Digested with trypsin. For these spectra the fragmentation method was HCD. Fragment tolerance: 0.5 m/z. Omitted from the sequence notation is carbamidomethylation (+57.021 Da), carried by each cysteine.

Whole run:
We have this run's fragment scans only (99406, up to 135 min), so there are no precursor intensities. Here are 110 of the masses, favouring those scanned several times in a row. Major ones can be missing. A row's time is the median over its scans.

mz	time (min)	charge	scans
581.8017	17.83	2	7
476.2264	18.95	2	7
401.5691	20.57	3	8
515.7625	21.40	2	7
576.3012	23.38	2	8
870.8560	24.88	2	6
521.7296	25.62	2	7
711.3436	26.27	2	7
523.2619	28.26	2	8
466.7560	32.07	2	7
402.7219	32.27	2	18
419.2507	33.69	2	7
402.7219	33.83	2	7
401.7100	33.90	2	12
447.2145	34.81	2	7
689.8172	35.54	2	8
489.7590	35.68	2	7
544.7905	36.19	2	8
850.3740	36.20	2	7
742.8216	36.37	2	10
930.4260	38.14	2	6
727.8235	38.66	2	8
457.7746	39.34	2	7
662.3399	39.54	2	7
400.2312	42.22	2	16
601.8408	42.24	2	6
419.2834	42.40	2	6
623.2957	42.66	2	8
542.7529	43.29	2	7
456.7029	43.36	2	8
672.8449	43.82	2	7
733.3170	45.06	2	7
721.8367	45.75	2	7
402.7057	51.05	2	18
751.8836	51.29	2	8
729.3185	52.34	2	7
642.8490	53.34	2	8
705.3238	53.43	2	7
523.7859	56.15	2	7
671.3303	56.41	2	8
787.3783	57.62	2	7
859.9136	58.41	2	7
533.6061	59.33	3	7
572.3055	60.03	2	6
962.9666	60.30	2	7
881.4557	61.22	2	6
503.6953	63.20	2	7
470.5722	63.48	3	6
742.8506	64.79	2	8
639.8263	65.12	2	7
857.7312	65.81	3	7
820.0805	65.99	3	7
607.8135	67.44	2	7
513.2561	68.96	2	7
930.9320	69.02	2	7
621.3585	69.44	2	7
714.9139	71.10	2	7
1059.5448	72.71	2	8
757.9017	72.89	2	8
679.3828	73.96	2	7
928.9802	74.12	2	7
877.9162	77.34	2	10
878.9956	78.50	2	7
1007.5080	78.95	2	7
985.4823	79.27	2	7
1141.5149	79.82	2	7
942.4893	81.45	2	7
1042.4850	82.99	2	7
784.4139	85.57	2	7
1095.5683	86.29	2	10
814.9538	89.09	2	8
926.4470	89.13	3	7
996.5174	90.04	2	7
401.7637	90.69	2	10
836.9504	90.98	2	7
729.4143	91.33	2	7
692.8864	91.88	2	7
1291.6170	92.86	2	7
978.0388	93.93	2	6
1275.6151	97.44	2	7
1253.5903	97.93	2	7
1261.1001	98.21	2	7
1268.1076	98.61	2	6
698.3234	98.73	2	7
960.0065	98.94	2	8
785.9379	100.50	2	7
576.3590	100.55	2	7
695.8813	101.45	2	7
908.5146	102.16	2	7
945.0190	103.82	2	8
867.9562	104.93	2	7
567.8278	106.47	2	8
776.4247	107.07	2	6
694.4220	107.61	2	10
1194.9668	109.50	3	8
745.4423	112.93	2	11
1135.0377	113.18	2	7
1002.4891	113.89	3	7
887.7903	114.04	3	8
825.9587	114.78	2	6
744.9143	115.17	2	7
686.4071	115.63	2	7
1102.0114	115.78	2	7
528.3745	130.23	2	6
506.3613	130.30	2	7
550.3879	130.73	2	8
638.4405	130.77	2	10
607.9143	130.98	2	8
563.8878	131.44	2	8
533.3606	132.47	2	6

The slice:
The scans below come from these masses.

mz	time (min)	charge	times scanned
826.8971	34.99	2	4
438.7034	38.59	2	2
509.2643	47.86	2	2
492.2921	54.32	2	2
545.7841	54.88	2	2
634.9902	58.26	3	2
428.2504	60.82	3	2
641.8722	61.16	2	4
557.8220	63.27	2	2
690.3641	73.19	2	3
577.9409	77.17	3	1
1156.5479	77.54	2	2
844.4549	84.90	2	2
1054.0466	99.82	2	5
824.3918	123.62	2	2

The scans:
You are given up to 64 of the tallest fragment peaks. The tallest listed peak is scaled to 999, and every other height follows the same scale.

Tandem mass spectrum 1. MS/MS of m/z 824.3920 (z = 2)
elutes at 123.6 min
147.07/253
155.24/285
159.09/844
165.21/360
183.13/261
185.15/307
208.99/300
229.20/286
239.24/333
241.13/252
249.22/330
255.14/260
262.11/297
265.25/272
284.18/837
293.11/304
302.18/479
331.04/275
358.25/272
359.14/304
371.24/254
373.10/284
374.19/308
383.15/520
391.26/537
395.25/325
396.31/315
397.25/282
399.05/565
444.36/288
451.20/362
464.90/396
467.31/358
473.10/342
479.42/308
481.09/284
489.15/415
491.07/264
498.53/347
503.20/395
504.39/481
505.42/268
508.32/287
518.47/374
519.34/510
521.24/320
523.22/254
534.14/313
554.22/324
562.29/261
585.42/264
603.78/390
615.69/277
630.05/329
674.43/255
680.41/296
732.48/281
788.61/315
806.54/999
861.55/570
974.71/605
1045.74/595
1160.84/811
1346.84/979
Suggested sequence: DSVWDALEEVIEDK
Est. probability: 0.99
Labelled peaks: y_1+ at 147.07; immonium W at 159.09; b_2-H2O+ at 185.15; y_2+ at 262.11; b_3+ at 302.18; y_3+ at 391.26; y_4+ at 504.39; b_5-H2O+ at 585.42; b_6+ at 674.43; y_6+ at 732.48; y_7+ at 861.55; y_8+ at 974.71; y_9+ at 1045.74; y_10+ at 1160.84; y_11+ at 1346.84

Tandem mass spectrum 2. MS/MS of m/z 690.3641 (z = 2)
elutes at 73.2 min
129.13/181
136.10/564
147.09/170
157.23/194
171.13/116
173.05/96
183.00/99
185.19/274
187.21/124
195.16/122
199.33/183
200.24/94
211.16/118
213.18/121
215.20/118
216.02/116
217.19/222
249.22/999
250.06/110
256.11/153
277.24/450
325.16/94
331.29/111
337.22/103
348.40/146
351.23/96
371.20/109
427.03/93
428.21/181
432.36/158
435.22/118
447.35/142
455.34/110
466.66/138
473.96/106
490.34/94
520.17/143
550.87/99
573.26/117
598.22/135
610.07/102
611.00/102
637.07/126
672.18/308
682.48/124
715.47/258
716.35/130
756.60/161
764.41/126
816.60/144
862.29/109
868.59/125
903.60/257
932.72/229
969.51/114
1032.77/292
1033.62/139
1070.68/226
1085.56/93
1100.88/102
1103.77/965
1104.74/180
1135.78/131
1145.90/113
Suggested sequence: YIAESTPWTLAK
Est. probability: 0.99
Labelled peaks: y_1-H2O+ at 129.13; y_1+ at 147.09; a_2+ at 249.22; b_2+ at 277.24; y_3+ at 331.29; b_3+ at 348.40; y_4+ at 432.36; y_6+ at 715.47; y_6+ iso1 at 716.35; y_7+ at 816.60; y_8+ at 903.60; y_9+ at 1032.77; y_9+ iso1 at 1033.62; y_10+ at 1103.77; y_10+ iso1 at 1104.74

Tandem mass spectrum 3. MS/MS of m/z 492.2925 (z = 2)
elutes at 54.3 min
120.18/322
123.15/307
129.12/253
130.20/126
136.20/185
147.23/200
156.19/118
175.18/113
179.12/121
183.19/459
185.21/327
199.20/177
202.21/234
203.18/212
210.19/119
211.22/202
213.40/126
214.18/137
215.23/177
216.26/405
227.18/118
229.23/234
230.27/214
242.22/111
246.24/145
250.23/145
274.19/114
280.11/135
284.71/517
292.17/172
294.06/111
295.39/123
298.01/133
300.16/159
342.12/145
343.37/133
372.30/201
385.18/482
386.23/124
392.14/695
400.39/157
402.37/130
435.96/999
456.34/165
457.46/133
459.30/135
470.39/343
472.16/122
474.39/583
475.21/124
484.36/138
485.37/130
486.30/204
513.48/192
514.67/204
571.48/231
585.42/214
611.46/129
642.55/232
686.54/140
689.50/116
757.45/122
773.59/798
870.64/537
Suggested sequence: LPSDTPLLK
Est. probability: 0.99
Labelled peaks: y_1+ at 147.23; a_2+ at 183.19; b_2+ at 211.22; y_8++ at 435.96; y_4+ at 470.39; y_5+ at 571.48; b_6+ at 611.46; y_6+ at 686.54; y_7+ at 773.59; y_8+ at 870.64

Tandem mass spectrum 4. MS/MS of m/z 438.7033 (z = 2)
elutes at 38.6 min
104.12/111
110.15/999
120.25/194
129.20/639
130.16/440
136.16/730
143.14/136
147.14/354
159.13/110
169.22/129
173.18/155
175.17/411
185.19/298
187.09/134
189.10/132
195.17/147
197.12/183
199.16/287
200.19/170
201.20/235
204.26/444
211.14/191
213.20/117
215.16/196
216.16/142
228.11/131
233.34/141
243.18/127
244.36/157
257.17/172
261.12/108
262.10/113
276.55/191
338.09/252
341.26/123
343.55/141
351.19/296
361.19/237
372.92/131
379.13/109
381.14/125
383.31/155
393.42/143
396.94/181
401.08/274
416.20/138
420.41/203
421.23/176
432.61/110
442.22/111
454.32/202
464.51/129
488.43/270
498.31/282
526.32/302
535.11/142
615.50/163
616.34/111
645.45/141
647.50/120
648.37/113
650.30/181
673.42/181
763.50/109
Suggested sequence: (pyro)-QGGYHFGK
Est. probability: 0.75
Labelled peaks: immonium H at 110.15; immonium F at 120.25; y_1-H2O+ at 129.20; immonium Y at 136.16; y_1+ at 147.14; b_2+ at 169.22; y_2+ at 204.26; y_3+ at 351.19; y_4+ at 488.43; b_5+ at 526.32; b_6+ at 673.42

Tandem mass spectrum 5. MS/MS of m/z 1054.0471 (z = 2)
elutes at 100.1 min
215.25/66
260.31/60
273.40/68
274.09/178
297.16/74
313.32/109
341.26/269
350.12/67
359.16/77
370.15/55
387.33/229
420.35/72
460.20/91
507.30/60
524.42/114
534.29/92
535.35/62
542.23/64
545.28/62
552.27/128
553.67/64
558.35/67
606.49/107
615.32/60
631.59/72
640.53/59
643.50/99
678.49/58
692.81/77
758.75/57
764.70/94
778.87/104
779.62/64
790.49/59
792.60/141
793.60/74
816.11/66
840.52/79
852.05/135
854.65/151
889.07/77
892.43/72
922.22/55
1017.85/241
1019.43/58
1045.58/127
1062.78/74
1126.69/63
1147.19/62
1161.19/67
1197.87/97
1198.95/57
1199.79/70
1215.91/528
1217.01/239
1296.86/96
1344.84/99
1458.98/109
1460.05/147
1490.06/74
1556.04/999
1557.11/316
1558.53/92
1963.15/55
Suggested sequence: LGFSFPGGEPTPQAYQAVLK
Est. probability: 0.99
Labelled peaks: y_2+ at 260.31; b_4-H2O+ at 387.33; a_5+ at 524.42; b_6-H2O+ at 631.59; a_7+ at 678.49; y_15++ at 778.87; y_7+ at 792.60; y_7+ iso1 at 793.60; y_16++ at 852.05; y_9+ at 1017.85; a_11+ at 1062.78; y_11-H2O+ at 1197.87; y_11-H2O+ iso1 at 1198.95; y_11+ at 1215.91; y_11+ iso1 at 1217.01; y_12+ at 1344.84; y_14+ at 1458.98; y_15+ at 1556.04; y_15+ iso1 at 1557.11

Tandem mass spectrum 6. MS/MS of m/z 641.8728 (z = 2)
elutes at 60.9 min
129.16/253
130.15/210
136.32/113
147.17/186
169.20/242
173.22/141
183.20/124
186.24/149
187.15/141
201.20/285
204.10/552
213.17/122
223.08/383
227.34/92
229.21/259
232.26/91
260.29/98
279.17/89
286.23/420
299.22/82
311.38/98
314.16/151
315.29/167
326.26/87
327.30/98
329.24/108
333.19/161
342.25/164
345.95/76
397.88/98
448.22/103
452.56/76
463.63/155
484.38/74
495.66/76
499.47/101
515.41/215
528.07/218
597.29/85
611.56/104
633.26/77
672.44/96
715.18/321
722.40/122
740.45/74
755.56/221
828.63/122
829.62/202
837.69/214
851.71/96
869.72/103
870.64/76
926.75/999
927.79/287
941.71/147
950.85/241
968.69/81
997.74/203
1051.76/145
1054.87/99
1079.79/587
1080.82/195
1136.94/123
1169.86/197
Suggested sequence: IDLIRPELEGK
Est. probability: 0.99
Labelled peaks: y_1-H2O+ at 129.16; y_1+ at 147.17; y_2-H2O+ at 186.24; a_2+ at 201.20; y_2+ at 204.10; b_2+ at 229.21; a_3+ at 314.16; y_3-H2O+ at 315.29; y_3+ at 333.19; b_3+ at 342.25; b_6-H2O++ at 345.95; y_9++ at 528.07; b_5+ at 611.56; y_6+ at 672.44; y_7+ at 828.63; b_7+ at 837.69; y_8+ at 941.71; b_8+ at 950.85; y_9+ at 1054.87; b_9+ at 1079.79; b_9+ iso1 at 1080.82; y_10+ at 1169.86

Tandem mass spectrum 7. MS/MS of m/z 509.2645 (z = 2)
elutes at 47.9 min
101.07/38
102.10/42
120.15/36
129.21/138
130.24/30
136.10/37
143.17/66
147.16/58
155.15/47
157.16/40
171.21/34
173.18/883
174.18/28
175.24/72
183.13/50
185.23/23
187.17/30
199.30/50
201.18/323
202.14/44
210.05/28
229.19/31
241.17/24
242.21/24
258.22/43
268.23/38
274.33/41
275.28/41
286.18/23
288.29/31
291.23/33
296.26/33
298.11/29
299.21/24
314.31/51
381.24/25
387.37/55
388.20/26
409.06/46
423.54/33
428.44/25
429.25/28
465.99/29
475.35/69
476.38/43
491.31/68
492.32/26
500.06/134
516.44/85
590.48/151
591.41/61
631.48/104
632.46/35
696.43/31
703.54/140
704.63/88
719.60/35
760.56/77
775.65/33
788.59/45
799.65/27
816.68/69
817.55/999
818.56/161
Suggested sequence: SLGEDELVR
Est. probability: 0.99
Labelled peaks: a_2+ at 173.18; y_1+ at 175.24; b_2+ at 201.18; b_3+ at 258.22; y_2+ at 274.33; p-H2O++ at 500.06; y_4+ at 516.44; y_5+ at 631.48; y_5+ iso1 at 632.46; y_6+ at 760.56; y_7+ at 817.55; y_7+ iso1 at 818.56

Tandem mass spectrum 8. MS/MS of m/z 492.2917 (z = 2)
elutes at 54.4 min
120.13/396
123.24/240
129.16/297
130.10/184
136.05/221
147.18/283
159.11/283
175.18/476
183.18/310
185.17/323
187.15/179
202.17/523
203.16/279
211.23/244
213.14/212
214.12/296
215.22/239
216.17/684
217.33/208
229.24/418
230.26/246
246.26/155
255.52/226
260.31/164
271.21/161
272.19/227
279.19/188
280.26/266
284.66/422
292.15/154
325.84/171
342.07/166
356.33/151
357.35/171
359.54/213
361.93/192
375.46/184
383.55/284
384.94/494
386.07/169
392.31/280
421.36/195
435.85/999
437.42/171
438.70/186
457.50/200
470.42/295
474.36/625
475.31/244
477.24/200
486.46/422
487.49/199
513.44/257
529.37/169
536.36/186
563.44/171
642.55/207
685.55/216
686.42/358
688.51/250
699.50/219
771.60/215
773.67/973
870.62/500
Same precursor as scan 3 and at about the same time. Shared peaks include scan 3's b_2+, y_1+, y_4+, y_6+, y_7+, y_8+ and y_8++.
Suggested sequence: LPSDTPLLK
Est. probability: 0.99
Labelled peaks: y_1-H2O+ at 129.16; y_1+ at 147.18; a_2+ at 183.18; b_2+ at 211.23; y_2+ at 260.31; b_3-H2O+ at 280.26; y_3-NH3+ at 356.33; y_8++ at 435.85; y_4+ at 470.42; y_6+ at 686.42; y_7+ at 773.67; y_8+ at 870.62

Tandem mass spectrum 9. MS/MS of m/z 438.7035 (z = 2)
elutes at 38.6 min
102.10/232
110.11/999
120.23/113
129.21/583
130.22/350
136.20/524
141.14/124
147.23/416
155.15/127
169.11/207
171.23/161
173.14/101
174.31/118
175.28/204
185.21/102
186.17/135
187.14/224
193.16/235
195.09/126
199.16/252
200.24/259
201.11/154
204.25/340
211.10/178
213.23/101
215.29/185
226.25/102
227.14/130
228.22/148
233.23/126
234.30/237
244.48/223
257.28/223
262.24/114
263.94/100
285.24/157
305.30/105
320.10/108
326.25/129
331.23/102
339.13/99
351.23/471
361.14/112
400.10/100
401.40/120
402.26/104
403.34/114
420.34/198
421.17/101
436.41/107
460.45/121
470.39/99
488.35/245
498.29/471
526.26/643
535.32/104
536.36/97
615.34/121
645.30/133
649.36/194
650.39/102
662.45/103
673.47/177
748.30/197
Suggested sequence: (pyro)-QGGYHFGK
Est. probability: 0.90
Labelled peaks: immonium H at 110.11; immonium F at 120.23; y_1-H2O+ at 129.21; immonium Y at 136.20; a_2+ at 141.14; y_1+ at 147.23; b_2+ at 169.11; y_2-H2O+ at 186.17; y_2-NH3+ at 187.14; y_2+ at 204.25; b_3+ at 226.25; y_5++ at 326.25; y_3+ at 351.23; y_4+ at 488.35; b_5+ at 526.26

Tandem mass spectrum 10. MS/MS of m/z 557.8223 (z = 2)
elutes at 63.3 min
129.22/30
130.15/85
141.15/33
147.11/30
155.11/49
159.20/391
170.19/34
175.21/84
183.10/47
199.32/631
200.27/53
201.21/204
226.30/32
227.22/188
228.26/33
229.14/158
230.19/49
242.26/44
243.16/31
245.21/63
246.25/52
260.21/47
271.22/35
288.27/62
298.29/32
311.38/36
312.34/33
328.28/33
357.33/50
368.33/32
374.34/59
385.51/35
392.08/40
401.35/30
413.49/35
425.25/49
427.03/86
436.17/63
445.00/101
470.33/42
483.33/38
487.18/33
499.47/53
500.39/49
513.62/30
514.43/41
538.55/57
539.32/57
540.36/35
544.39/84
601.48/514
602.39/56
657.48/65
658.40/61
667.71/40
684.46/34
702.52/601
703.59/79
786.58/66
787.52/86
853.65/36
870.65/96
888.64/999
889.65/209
Suggested sequence: IIWTGGIQAR
Est. probability: 0.99
Labelled peaks: immonium W at 159.20; y_1+ at 175.21; a_2+ at 199.32; b_2+ at 227.22; y_2+ at 246.25; y_3-NH3+ at 357.33; y_3+ at 374.34; b_3+ at 413.49; y_8++ at 445.00; b_4+ at 514.43; y_5+ at 544.39; y_6+ at 601.48; y_6+ iso1 at 602.39; y_7-H2O+ at 684.46; y_7+ at 702.52; y_7+ iso1 at 703.59; y_8-H2O+ at 870.65; y_8+ at 888.64; y_8+ iso1 at 889.65

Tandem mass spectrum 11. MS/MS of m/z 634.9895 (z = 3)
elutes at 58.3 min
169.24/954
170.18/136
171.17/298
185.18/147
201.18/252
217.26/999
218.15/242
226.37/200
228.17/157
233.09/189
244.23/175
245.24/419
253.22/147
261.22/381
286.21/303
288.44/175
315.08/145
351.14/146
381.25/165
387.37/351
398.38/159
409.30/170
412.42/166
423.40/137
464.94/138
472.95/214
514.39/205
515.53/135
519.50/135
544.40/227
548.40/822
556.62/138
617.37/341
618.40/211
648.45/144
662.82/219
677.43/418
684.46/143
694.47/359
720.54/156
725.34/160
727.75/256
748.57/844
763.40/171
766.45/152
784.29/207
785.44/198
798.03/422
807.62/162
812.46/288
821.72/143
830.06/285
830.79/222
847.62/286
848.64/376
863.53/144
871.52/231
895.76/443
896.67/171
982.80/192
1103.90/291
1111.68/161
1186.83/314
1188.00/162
Suggested sequence: IMSAIHM(ox)QQVAEPYIR
Est. probability: 0.90
Other possibilities: IM(ox)SAIHMQQVAEPYIR (0.10)
Labelled peaks for the first candidate: a_2+ at 217.26; y_3++ at 226.37; b_2+ at 245.24; y_2+ at 288.44; b_8++ at 464.94; y_4+ at 548.40; y_5+ at 677.43; y_11++ at 694.47; y_6+ at 748.57; y_14++ at 830.06; y_7+ at 847.62; y_15++ at 895.76

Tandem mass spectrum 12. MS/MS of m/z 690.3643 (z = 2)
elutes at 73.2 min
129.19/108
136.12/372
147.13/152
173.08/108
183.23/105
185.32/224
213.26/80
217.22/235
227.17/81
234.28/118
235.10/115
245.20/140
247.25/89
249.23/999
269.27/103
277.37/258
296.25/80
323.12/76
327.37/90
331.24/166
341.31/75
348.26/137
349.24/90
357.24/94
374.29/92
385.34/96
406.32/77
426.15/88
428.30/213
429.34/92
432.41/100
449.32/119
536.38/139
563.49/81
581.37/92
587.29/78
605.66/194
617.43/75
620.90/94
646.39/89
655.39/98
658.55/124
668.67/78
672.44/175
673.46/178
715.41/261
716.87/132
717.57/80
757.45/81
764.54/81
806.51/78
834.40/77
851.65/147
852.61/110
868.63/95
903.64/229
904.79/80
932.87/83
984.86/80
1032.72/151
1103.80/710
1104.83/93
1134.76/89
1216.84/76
The same precursor as scan 2 and at about the same time. The peaks in common include that scan's b_3+, y_1+, y_3+, y_4+, y_6+, y_8+, y_9+ and y_10+.
Suggested sequence: YIAESTPWTLAK
Est. probability: 0.99
Labelled peaks: y_1-H2O+ at 129.19; y_1+ at 147.13; a_2+ at 249.23; b_2+ at 277.37; y_3+ at 331.24; b_3+ at 348.26; y_4+ at 432.41; a_4+ at 449.32; a_5+ at 536.38; y_6+ at 715.41; y_8+ at 903.64; y_8+ iso1 at 904.79; y_9+ at 1032.72; y_10+ at 1103.80; y_10+ iso1 at 1104.83; y_11+ at 1216.84

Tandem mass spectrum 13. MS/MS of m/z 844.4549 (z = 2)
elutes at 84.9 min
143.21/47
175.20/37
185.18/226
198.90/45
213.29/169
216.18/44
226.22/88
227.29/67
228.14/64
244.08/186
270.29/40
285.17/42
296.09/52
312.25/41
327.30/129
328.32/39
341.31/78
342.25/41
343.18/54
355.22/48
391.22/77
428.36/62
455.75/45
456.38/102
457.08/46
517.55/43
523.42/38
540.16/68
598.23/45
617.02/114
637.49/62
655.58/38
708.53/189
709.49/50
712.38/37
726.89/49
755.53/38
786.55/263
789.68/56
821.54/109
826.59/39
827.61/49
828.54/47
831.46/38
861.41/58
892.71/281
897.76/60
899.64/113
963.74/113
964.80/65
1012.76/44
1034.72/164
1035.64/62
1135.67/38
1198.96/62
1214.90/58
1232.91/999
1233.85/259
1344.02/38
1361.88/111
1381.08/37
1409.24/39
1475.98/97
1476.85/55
Suggested sequence: VINEPTAAALAYGLER
Est. probability: 0.99
Labelled peaks: y_1+ at 175.20; a_2+ at 185.18; b_2+ at 213.29; b_3+ at 327.30; a_4+ at 428.36; b_4+ at 456.38; y_12++ at 617.02; y_6+ or b_7-NH3+ at 708.53; y_7+ at 821.54; y_8+ at 892.71; y_9+ at 963.74; y_9+ iso1 at 964.80; y_10+ at 1034.72; y_10+ iso1 at 1035.64; y_11+ at 1135.67; y_12+ at 1232.91; y_12+ iso1 at 1233.85; y_13+ at 1361.88; y_14+ at 1475.98; y_14+ iso1 at 1476.85

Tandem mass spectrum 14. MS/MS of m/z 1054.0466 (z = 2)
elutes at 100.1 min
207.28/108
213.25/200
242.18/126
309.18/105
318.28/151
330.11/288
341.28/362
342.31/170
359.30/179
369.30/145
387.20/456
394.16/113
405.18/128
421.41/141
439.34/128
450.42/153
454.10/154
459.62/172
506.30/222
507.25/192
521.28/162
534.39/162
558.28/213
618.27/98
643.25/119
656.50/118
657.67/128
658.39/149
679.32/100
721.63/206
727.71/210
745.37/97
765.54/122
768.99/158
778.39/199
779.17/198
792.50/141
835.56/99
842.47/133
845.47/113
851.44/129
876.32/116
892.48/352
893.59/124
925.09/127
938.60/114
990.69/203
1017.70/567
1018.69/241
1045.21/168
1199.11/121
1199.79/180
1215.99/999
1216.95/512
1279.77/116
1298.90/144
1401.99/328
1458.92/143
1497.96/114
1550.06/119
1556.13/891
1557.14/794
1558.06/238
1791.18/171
The same precursor as scan 5 and at about the same time. Shared peaks include scan 5's y_7+, y_9+, y_11+, y_14+ and y_15+.
Suggested sequence: LGFSFPGGEPTPQAYQAVLK
Est. probability: 0.99
Labelled peaks: b_3+ at 318.28; y_3-H2O+ at 341.28; y_3+ at 359.30; b_4-H2O+ at 387.20; b_4+ at 405.18; b_5-H2O+ at 534.39; y_5+ at 558.28; y_6+ at 721.63; b_8-H2O+ at 745.37; y_7+ at 792.50; b_9+ at 892.48; b_9+ iso1 at 893.59; y_9+ at 1017.70; y_9+ iso1 at 1018.69; p-H2O++ at 1045.21; y_11+ at 1215.99; y_11+ iso1 at 1216.95; b_13-NH3+ at 1298.90; y_13+ at 1401.99; y_14+ at 1458.92; b_15+ at 1550.06; y_15+ at 1556.13; y_15+ iso1 at 1557.14

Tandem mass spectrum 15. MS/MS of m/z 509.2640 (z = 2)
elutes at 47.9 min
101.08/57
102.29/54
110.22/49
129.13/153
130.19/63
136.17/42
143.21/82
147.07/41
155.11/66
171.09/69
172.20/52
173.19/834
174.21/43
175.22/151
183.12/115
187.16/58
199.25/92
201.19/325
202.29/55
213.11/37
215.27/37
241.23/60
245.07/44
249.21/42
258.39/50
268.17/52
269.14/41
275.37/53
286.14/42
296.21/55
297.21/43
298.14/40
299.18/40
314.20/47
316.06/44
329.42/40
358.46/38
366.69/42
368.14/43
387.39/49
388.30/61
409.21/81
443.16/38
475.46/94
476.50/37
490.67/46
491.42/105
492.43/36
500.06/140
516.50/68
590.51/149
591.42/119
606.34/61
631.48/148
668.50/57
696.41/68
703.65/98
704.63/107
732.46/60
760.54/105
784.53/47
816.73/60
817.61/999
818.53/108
The same precursor as scan 7 and at about the same time. Shared peaks include that scan's b_2+, b_3+, y_1+, y_4+, y_5+, y_6+ and y_7+.
Suggested sequence: SLGEDELVR
Est. probability: 0.99
Labelled peaks: a_2+ at 173.19; y_1+ at 175.22; b_2-H2O+ at 183.12; b_2+ at 201.19; b_3+ at 258.39; y_7++ at 409.21; y_4+ at 516.50; y_5+ at 631.48; y_6+ at 760.54; y_7+ at 817.61; y_7+ iso1 at 818.53

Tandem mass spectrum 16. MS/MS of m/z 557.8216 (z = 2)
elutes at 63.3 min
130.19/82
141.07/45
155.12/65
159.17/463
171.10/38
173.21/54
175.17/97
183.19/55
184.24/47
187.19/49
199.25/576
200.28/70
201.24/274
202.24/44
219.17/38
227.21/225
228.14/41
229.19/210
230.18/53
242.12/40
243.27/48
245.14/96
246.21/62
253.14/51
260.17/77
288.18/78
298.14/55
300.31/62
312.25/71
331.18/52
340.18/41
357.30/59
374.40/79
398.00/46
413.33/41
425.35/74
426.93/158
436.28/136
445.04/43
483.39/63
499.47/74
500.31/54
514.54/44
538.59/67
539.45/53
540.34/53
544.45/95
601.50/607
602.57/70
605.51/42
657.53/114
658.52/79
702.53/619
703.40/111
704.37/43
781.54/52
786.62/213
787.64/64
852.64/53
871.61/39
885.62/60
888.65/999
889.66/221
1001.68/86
Same precursor as scan 10 and at about the same time. Shared peaks include that scan's b_3+, b_4+, y_1+, y_3+, y_5+, y_6+, y_7+ and y_8+.
Suggested sequence: IIWTGGIQAR
Est. probability: 0.99
Labelled peaks: immonium W at 159.17; y_1+ at 175.17; a_2+ at 199.25; b_2+ at 227.21; y_2-NH3+ at 229.19; y_3-NH3+ at 357.30; y_3+ at 374.40; b_3+ at 413.33; b_4+ at 514.54; y_5+ at 544.45; y_6+ at 601.50; y_6+ iso1 at 602.57; y_7+ at 702.53; y_7+ iso1 at 703.40; b_8-NH3+ at 852.64; y_8-NH3+ at 871.61; y_8+ at 888.65; y_8+ iso1 at 889.66; y_9+ at 1001.68

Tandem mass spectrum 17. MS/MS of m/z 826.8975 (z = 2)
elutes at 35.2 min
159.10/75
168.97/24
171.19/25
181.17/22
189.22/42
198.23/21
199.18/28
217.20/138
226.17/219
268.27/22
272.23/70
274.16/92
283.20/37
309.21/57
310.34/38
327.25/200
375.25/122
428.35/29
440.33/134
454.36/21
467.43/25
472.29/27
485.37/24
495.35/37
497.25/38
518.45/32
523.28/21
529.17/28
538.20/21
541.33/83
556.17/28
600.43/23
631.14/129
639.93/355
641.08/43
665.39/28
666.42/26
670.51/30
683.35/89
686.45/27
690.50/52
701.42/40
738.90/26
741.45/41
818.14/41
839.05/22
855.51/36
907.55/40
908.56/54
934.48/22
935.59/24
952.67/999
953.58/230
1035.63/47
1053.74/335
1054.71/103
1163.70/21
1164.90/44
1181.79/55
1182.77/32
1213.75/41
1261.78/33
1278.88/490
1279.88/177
Suggested sequence: SADTPQTPNAETPAPR
Est. probability: 0.99
Labelled peaks: b_2+ at 159.10; y_2+ at 272.23; b_3+ at 274.16; b_4+ at 375.25; y_8++ at 428.35; y_4+ at 440.33; b_5-H2O+ at 454.36; b_5+ at 472.29; y_5-H2O+ at 523.28; y_5+ at 541.33; b_6+ at 600.43; y_12-H2O++ at 631.14; y_12++ at 639.93; y_6+ at 670.51; b_7-H2O+ at 683.35; y_13++ at 690.50; b_7+ at 701.42; y_7+ at 741.45; p-H2O++ at 818.14; y_8+ at 855.51; y_9-H2O+ at 934.48; y_9-NH3+ at 935.59; y_9+ at 952.67; y_9+ iso1 at 953.58; y_10-H2O+ at 1035.63; y_10+ at 1053.74; y_10+ iso1 at 1054.71; y_11-H2O+ at 1163.70; y_11+ at 1181.79; y_11+ iso1 at 1182.77; b_12+ at 1213.75; y_12-NH3+ at 1261.78; y_12+ at 1278.88; y_12+ iso1 at 1279.88

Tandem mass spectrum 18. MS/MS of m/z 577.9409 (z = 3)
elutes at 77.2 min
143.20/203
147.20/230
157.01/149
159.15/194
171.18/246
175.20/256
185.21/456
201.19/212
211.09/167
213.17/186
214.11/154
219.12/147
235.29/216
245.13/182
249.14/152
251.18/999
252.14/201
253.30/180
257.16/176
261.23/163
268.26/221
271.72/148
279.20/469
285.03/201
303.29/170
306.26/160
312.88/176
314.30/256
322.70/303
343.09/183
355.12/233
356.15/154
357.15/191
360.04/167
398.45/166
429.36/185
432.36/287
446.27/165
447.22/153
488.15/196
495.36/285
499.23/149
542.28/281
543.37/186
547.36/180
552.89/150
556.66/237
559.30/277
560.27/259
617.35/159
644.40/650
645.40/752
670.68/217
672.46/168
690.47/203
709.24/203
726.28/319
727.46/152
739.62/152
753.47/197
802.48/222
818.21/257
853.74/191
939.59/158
Suggested sequence: TGFYM(ox)SLIGTPDEQR with an M+1 precursor
Est. probability: 0.99
Labelled peaks: b_2+ at 159.15; y_1+ at 175.20; y_2+ at 303.29; b_3+ at 306.26; y_5++ at 322.70; y_3+ at 432.36; y_4+ at 547.36; y_5+ at 644.40; y_7+ at 802.48

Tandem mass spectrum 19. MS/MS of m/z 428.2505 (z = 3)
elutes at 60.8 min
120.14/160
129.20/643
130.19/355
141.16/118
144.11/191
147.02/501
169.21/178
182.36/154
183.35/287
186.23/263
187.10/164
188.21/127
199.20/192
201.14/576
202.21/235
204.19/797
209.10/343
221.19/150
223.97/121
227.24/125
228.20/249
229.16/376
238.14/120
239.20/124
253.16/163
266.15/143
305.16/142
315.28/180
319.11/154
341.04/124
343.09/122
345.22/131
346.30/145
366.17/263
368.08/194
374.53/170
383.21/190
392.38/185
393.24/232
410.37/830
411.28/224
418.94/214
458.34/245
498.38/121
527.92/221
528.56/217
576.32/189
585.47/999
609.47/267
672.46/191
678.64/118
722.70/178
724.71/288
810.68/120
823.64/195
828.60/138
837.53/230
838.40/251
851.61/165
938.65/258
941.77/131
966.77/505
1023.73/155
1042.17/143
The same neutral mass as scan 6, at another charge and at about the same time. Recurring here: that scan's b_2+, b_7+, y_1+, y_2+, y_6+, y_7+, y_8+ and y_9++.
Suggested sequence: IDLIRPELEGK
Est. probability: 0.99
Labelled peaks: y_1-H2O+ at 129.20; y_1+ at 147.02; y_2-H2O+ at 186.23; a_2+ at 201.14; y_2+ at 204.19; b_2+ at 229.16; b_7-H2O++ at 410.37; y_9++ at 527.92; y_10++ at 585.47; y_6+ at 672.46; y_7+ at 828.60; b_7+ at 837.53; y_8+ at 941.77

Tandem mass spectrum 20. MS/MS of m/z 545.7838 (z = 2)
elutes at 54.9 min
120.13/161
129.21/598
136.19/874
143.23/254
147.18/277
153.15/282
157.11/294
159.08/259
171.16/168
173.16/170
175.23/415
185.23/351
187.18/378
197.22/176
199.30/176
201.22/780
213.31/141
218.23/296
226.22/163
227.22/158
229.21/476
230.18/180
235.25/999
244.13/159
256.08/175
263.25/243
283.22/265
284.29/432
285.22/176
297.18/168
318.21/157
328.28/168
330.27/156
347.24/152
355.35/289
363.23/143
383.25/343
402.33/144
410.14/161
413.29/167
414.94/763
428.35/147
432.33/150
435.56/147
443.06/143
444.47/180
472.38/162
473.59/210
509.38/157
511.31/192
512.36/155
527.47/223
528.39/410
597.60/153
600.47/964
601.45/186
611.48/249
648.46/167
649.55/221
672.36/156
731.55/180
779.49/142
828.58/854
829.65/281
Suggested sequence: none found

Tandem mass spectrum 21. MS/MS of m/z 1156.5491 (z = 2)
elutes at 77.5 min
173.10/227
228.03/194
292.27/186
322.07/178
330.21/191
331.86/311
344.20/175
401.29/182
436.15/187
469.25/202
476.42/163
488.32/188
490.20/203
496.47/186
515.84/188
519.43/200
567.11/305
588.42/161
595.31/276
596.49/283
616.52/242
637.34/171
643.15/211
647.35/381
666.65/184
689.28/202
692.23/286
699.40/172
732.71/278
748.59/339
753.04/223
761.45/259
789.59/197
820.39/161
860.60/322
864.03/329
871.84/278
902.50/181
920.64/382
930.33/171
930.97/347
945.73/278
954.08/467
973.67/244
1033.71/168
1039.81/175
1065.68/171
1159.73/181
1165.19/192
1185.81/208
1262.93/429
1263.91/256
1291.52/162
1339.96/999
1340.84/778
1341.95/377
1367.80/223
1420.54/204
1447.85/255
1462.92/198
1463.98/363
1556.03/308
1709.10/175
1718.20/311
Suggested sequence: none found

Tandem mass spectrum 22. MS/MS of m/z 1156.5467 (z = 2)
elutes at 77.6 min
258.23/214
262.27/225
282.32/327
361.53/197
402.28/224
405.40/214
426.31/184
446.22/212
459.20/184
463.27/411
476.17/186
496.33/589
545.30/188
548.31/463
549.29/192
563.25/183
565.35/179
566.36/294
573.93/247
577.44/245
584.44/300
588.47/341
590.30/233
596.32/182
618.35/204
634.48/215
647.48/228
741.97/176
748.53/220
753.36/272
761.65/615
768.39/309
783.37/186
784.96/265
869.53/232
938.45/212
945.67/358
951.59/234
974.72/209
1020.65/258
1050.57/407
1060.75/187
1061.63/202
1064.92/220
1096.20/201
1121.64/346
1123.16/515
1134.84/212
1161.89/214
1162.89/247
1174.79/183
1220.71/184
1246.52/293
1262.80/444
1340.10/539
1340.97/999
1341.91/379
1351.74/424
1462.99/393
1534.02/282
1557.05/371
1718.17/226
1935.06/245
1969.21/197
Suggested sequence: TSDGYALAAEATTN(deam)GAGLVADSQK
Est. probability: 0.90
Labelled peaks: y_2-NH3+ at 258.23; b_4+ at 361.53; a_5+ at 496.33; y_5+ at 548.31; y_5+ iso1 at 549.29; b_6-H2O+ at 577.44; y_6+ at 647.48; b_8-H2O+ at 761.65; y_10+ at 945.67; a_10+ at 951.59; b_11+ at 1050.57; y_11+ at 1060.75; y_12+ at 1161.89; y_13+ at 1262.80; y_15+ at 1462.99; y_16+ at 1534.02; y_18+ at 1718.17; y_20-NH3+ at 1935.06

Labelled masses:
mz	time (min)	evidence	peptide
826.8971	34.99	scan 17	SADTPQTPNAETPAPR
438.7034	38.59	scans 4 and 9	(pyro)-QGGYHFGK
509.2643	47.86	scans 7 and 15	SLGEDELVR
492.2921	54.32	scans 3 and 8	LPSDTPLLK
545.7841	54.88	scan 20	no label
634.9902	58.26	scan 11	IMSAIHM(ox)QQVAEPYIR (site uncertain)
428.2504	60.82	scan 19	IDLIRPELEGK
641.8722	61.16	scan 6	IDLIRPELEGK
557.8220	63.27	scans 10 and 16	IIWTGGIQAR
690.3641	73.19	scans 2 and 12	YIAESTPWTLAK
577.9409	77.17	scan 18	TGFYM(ox)SLIGTPDEQR with an M+1 precursor
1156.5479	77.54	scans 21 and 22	TSDGYALAAEATTN(deam)GAGLVADSQK
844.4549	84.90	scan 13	VINEPTAAALAYGLER
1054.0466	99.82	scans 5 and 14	LGFSFPGGEPTPQAYQAVLK
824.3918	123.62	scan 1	DSVWDALEEVIEDK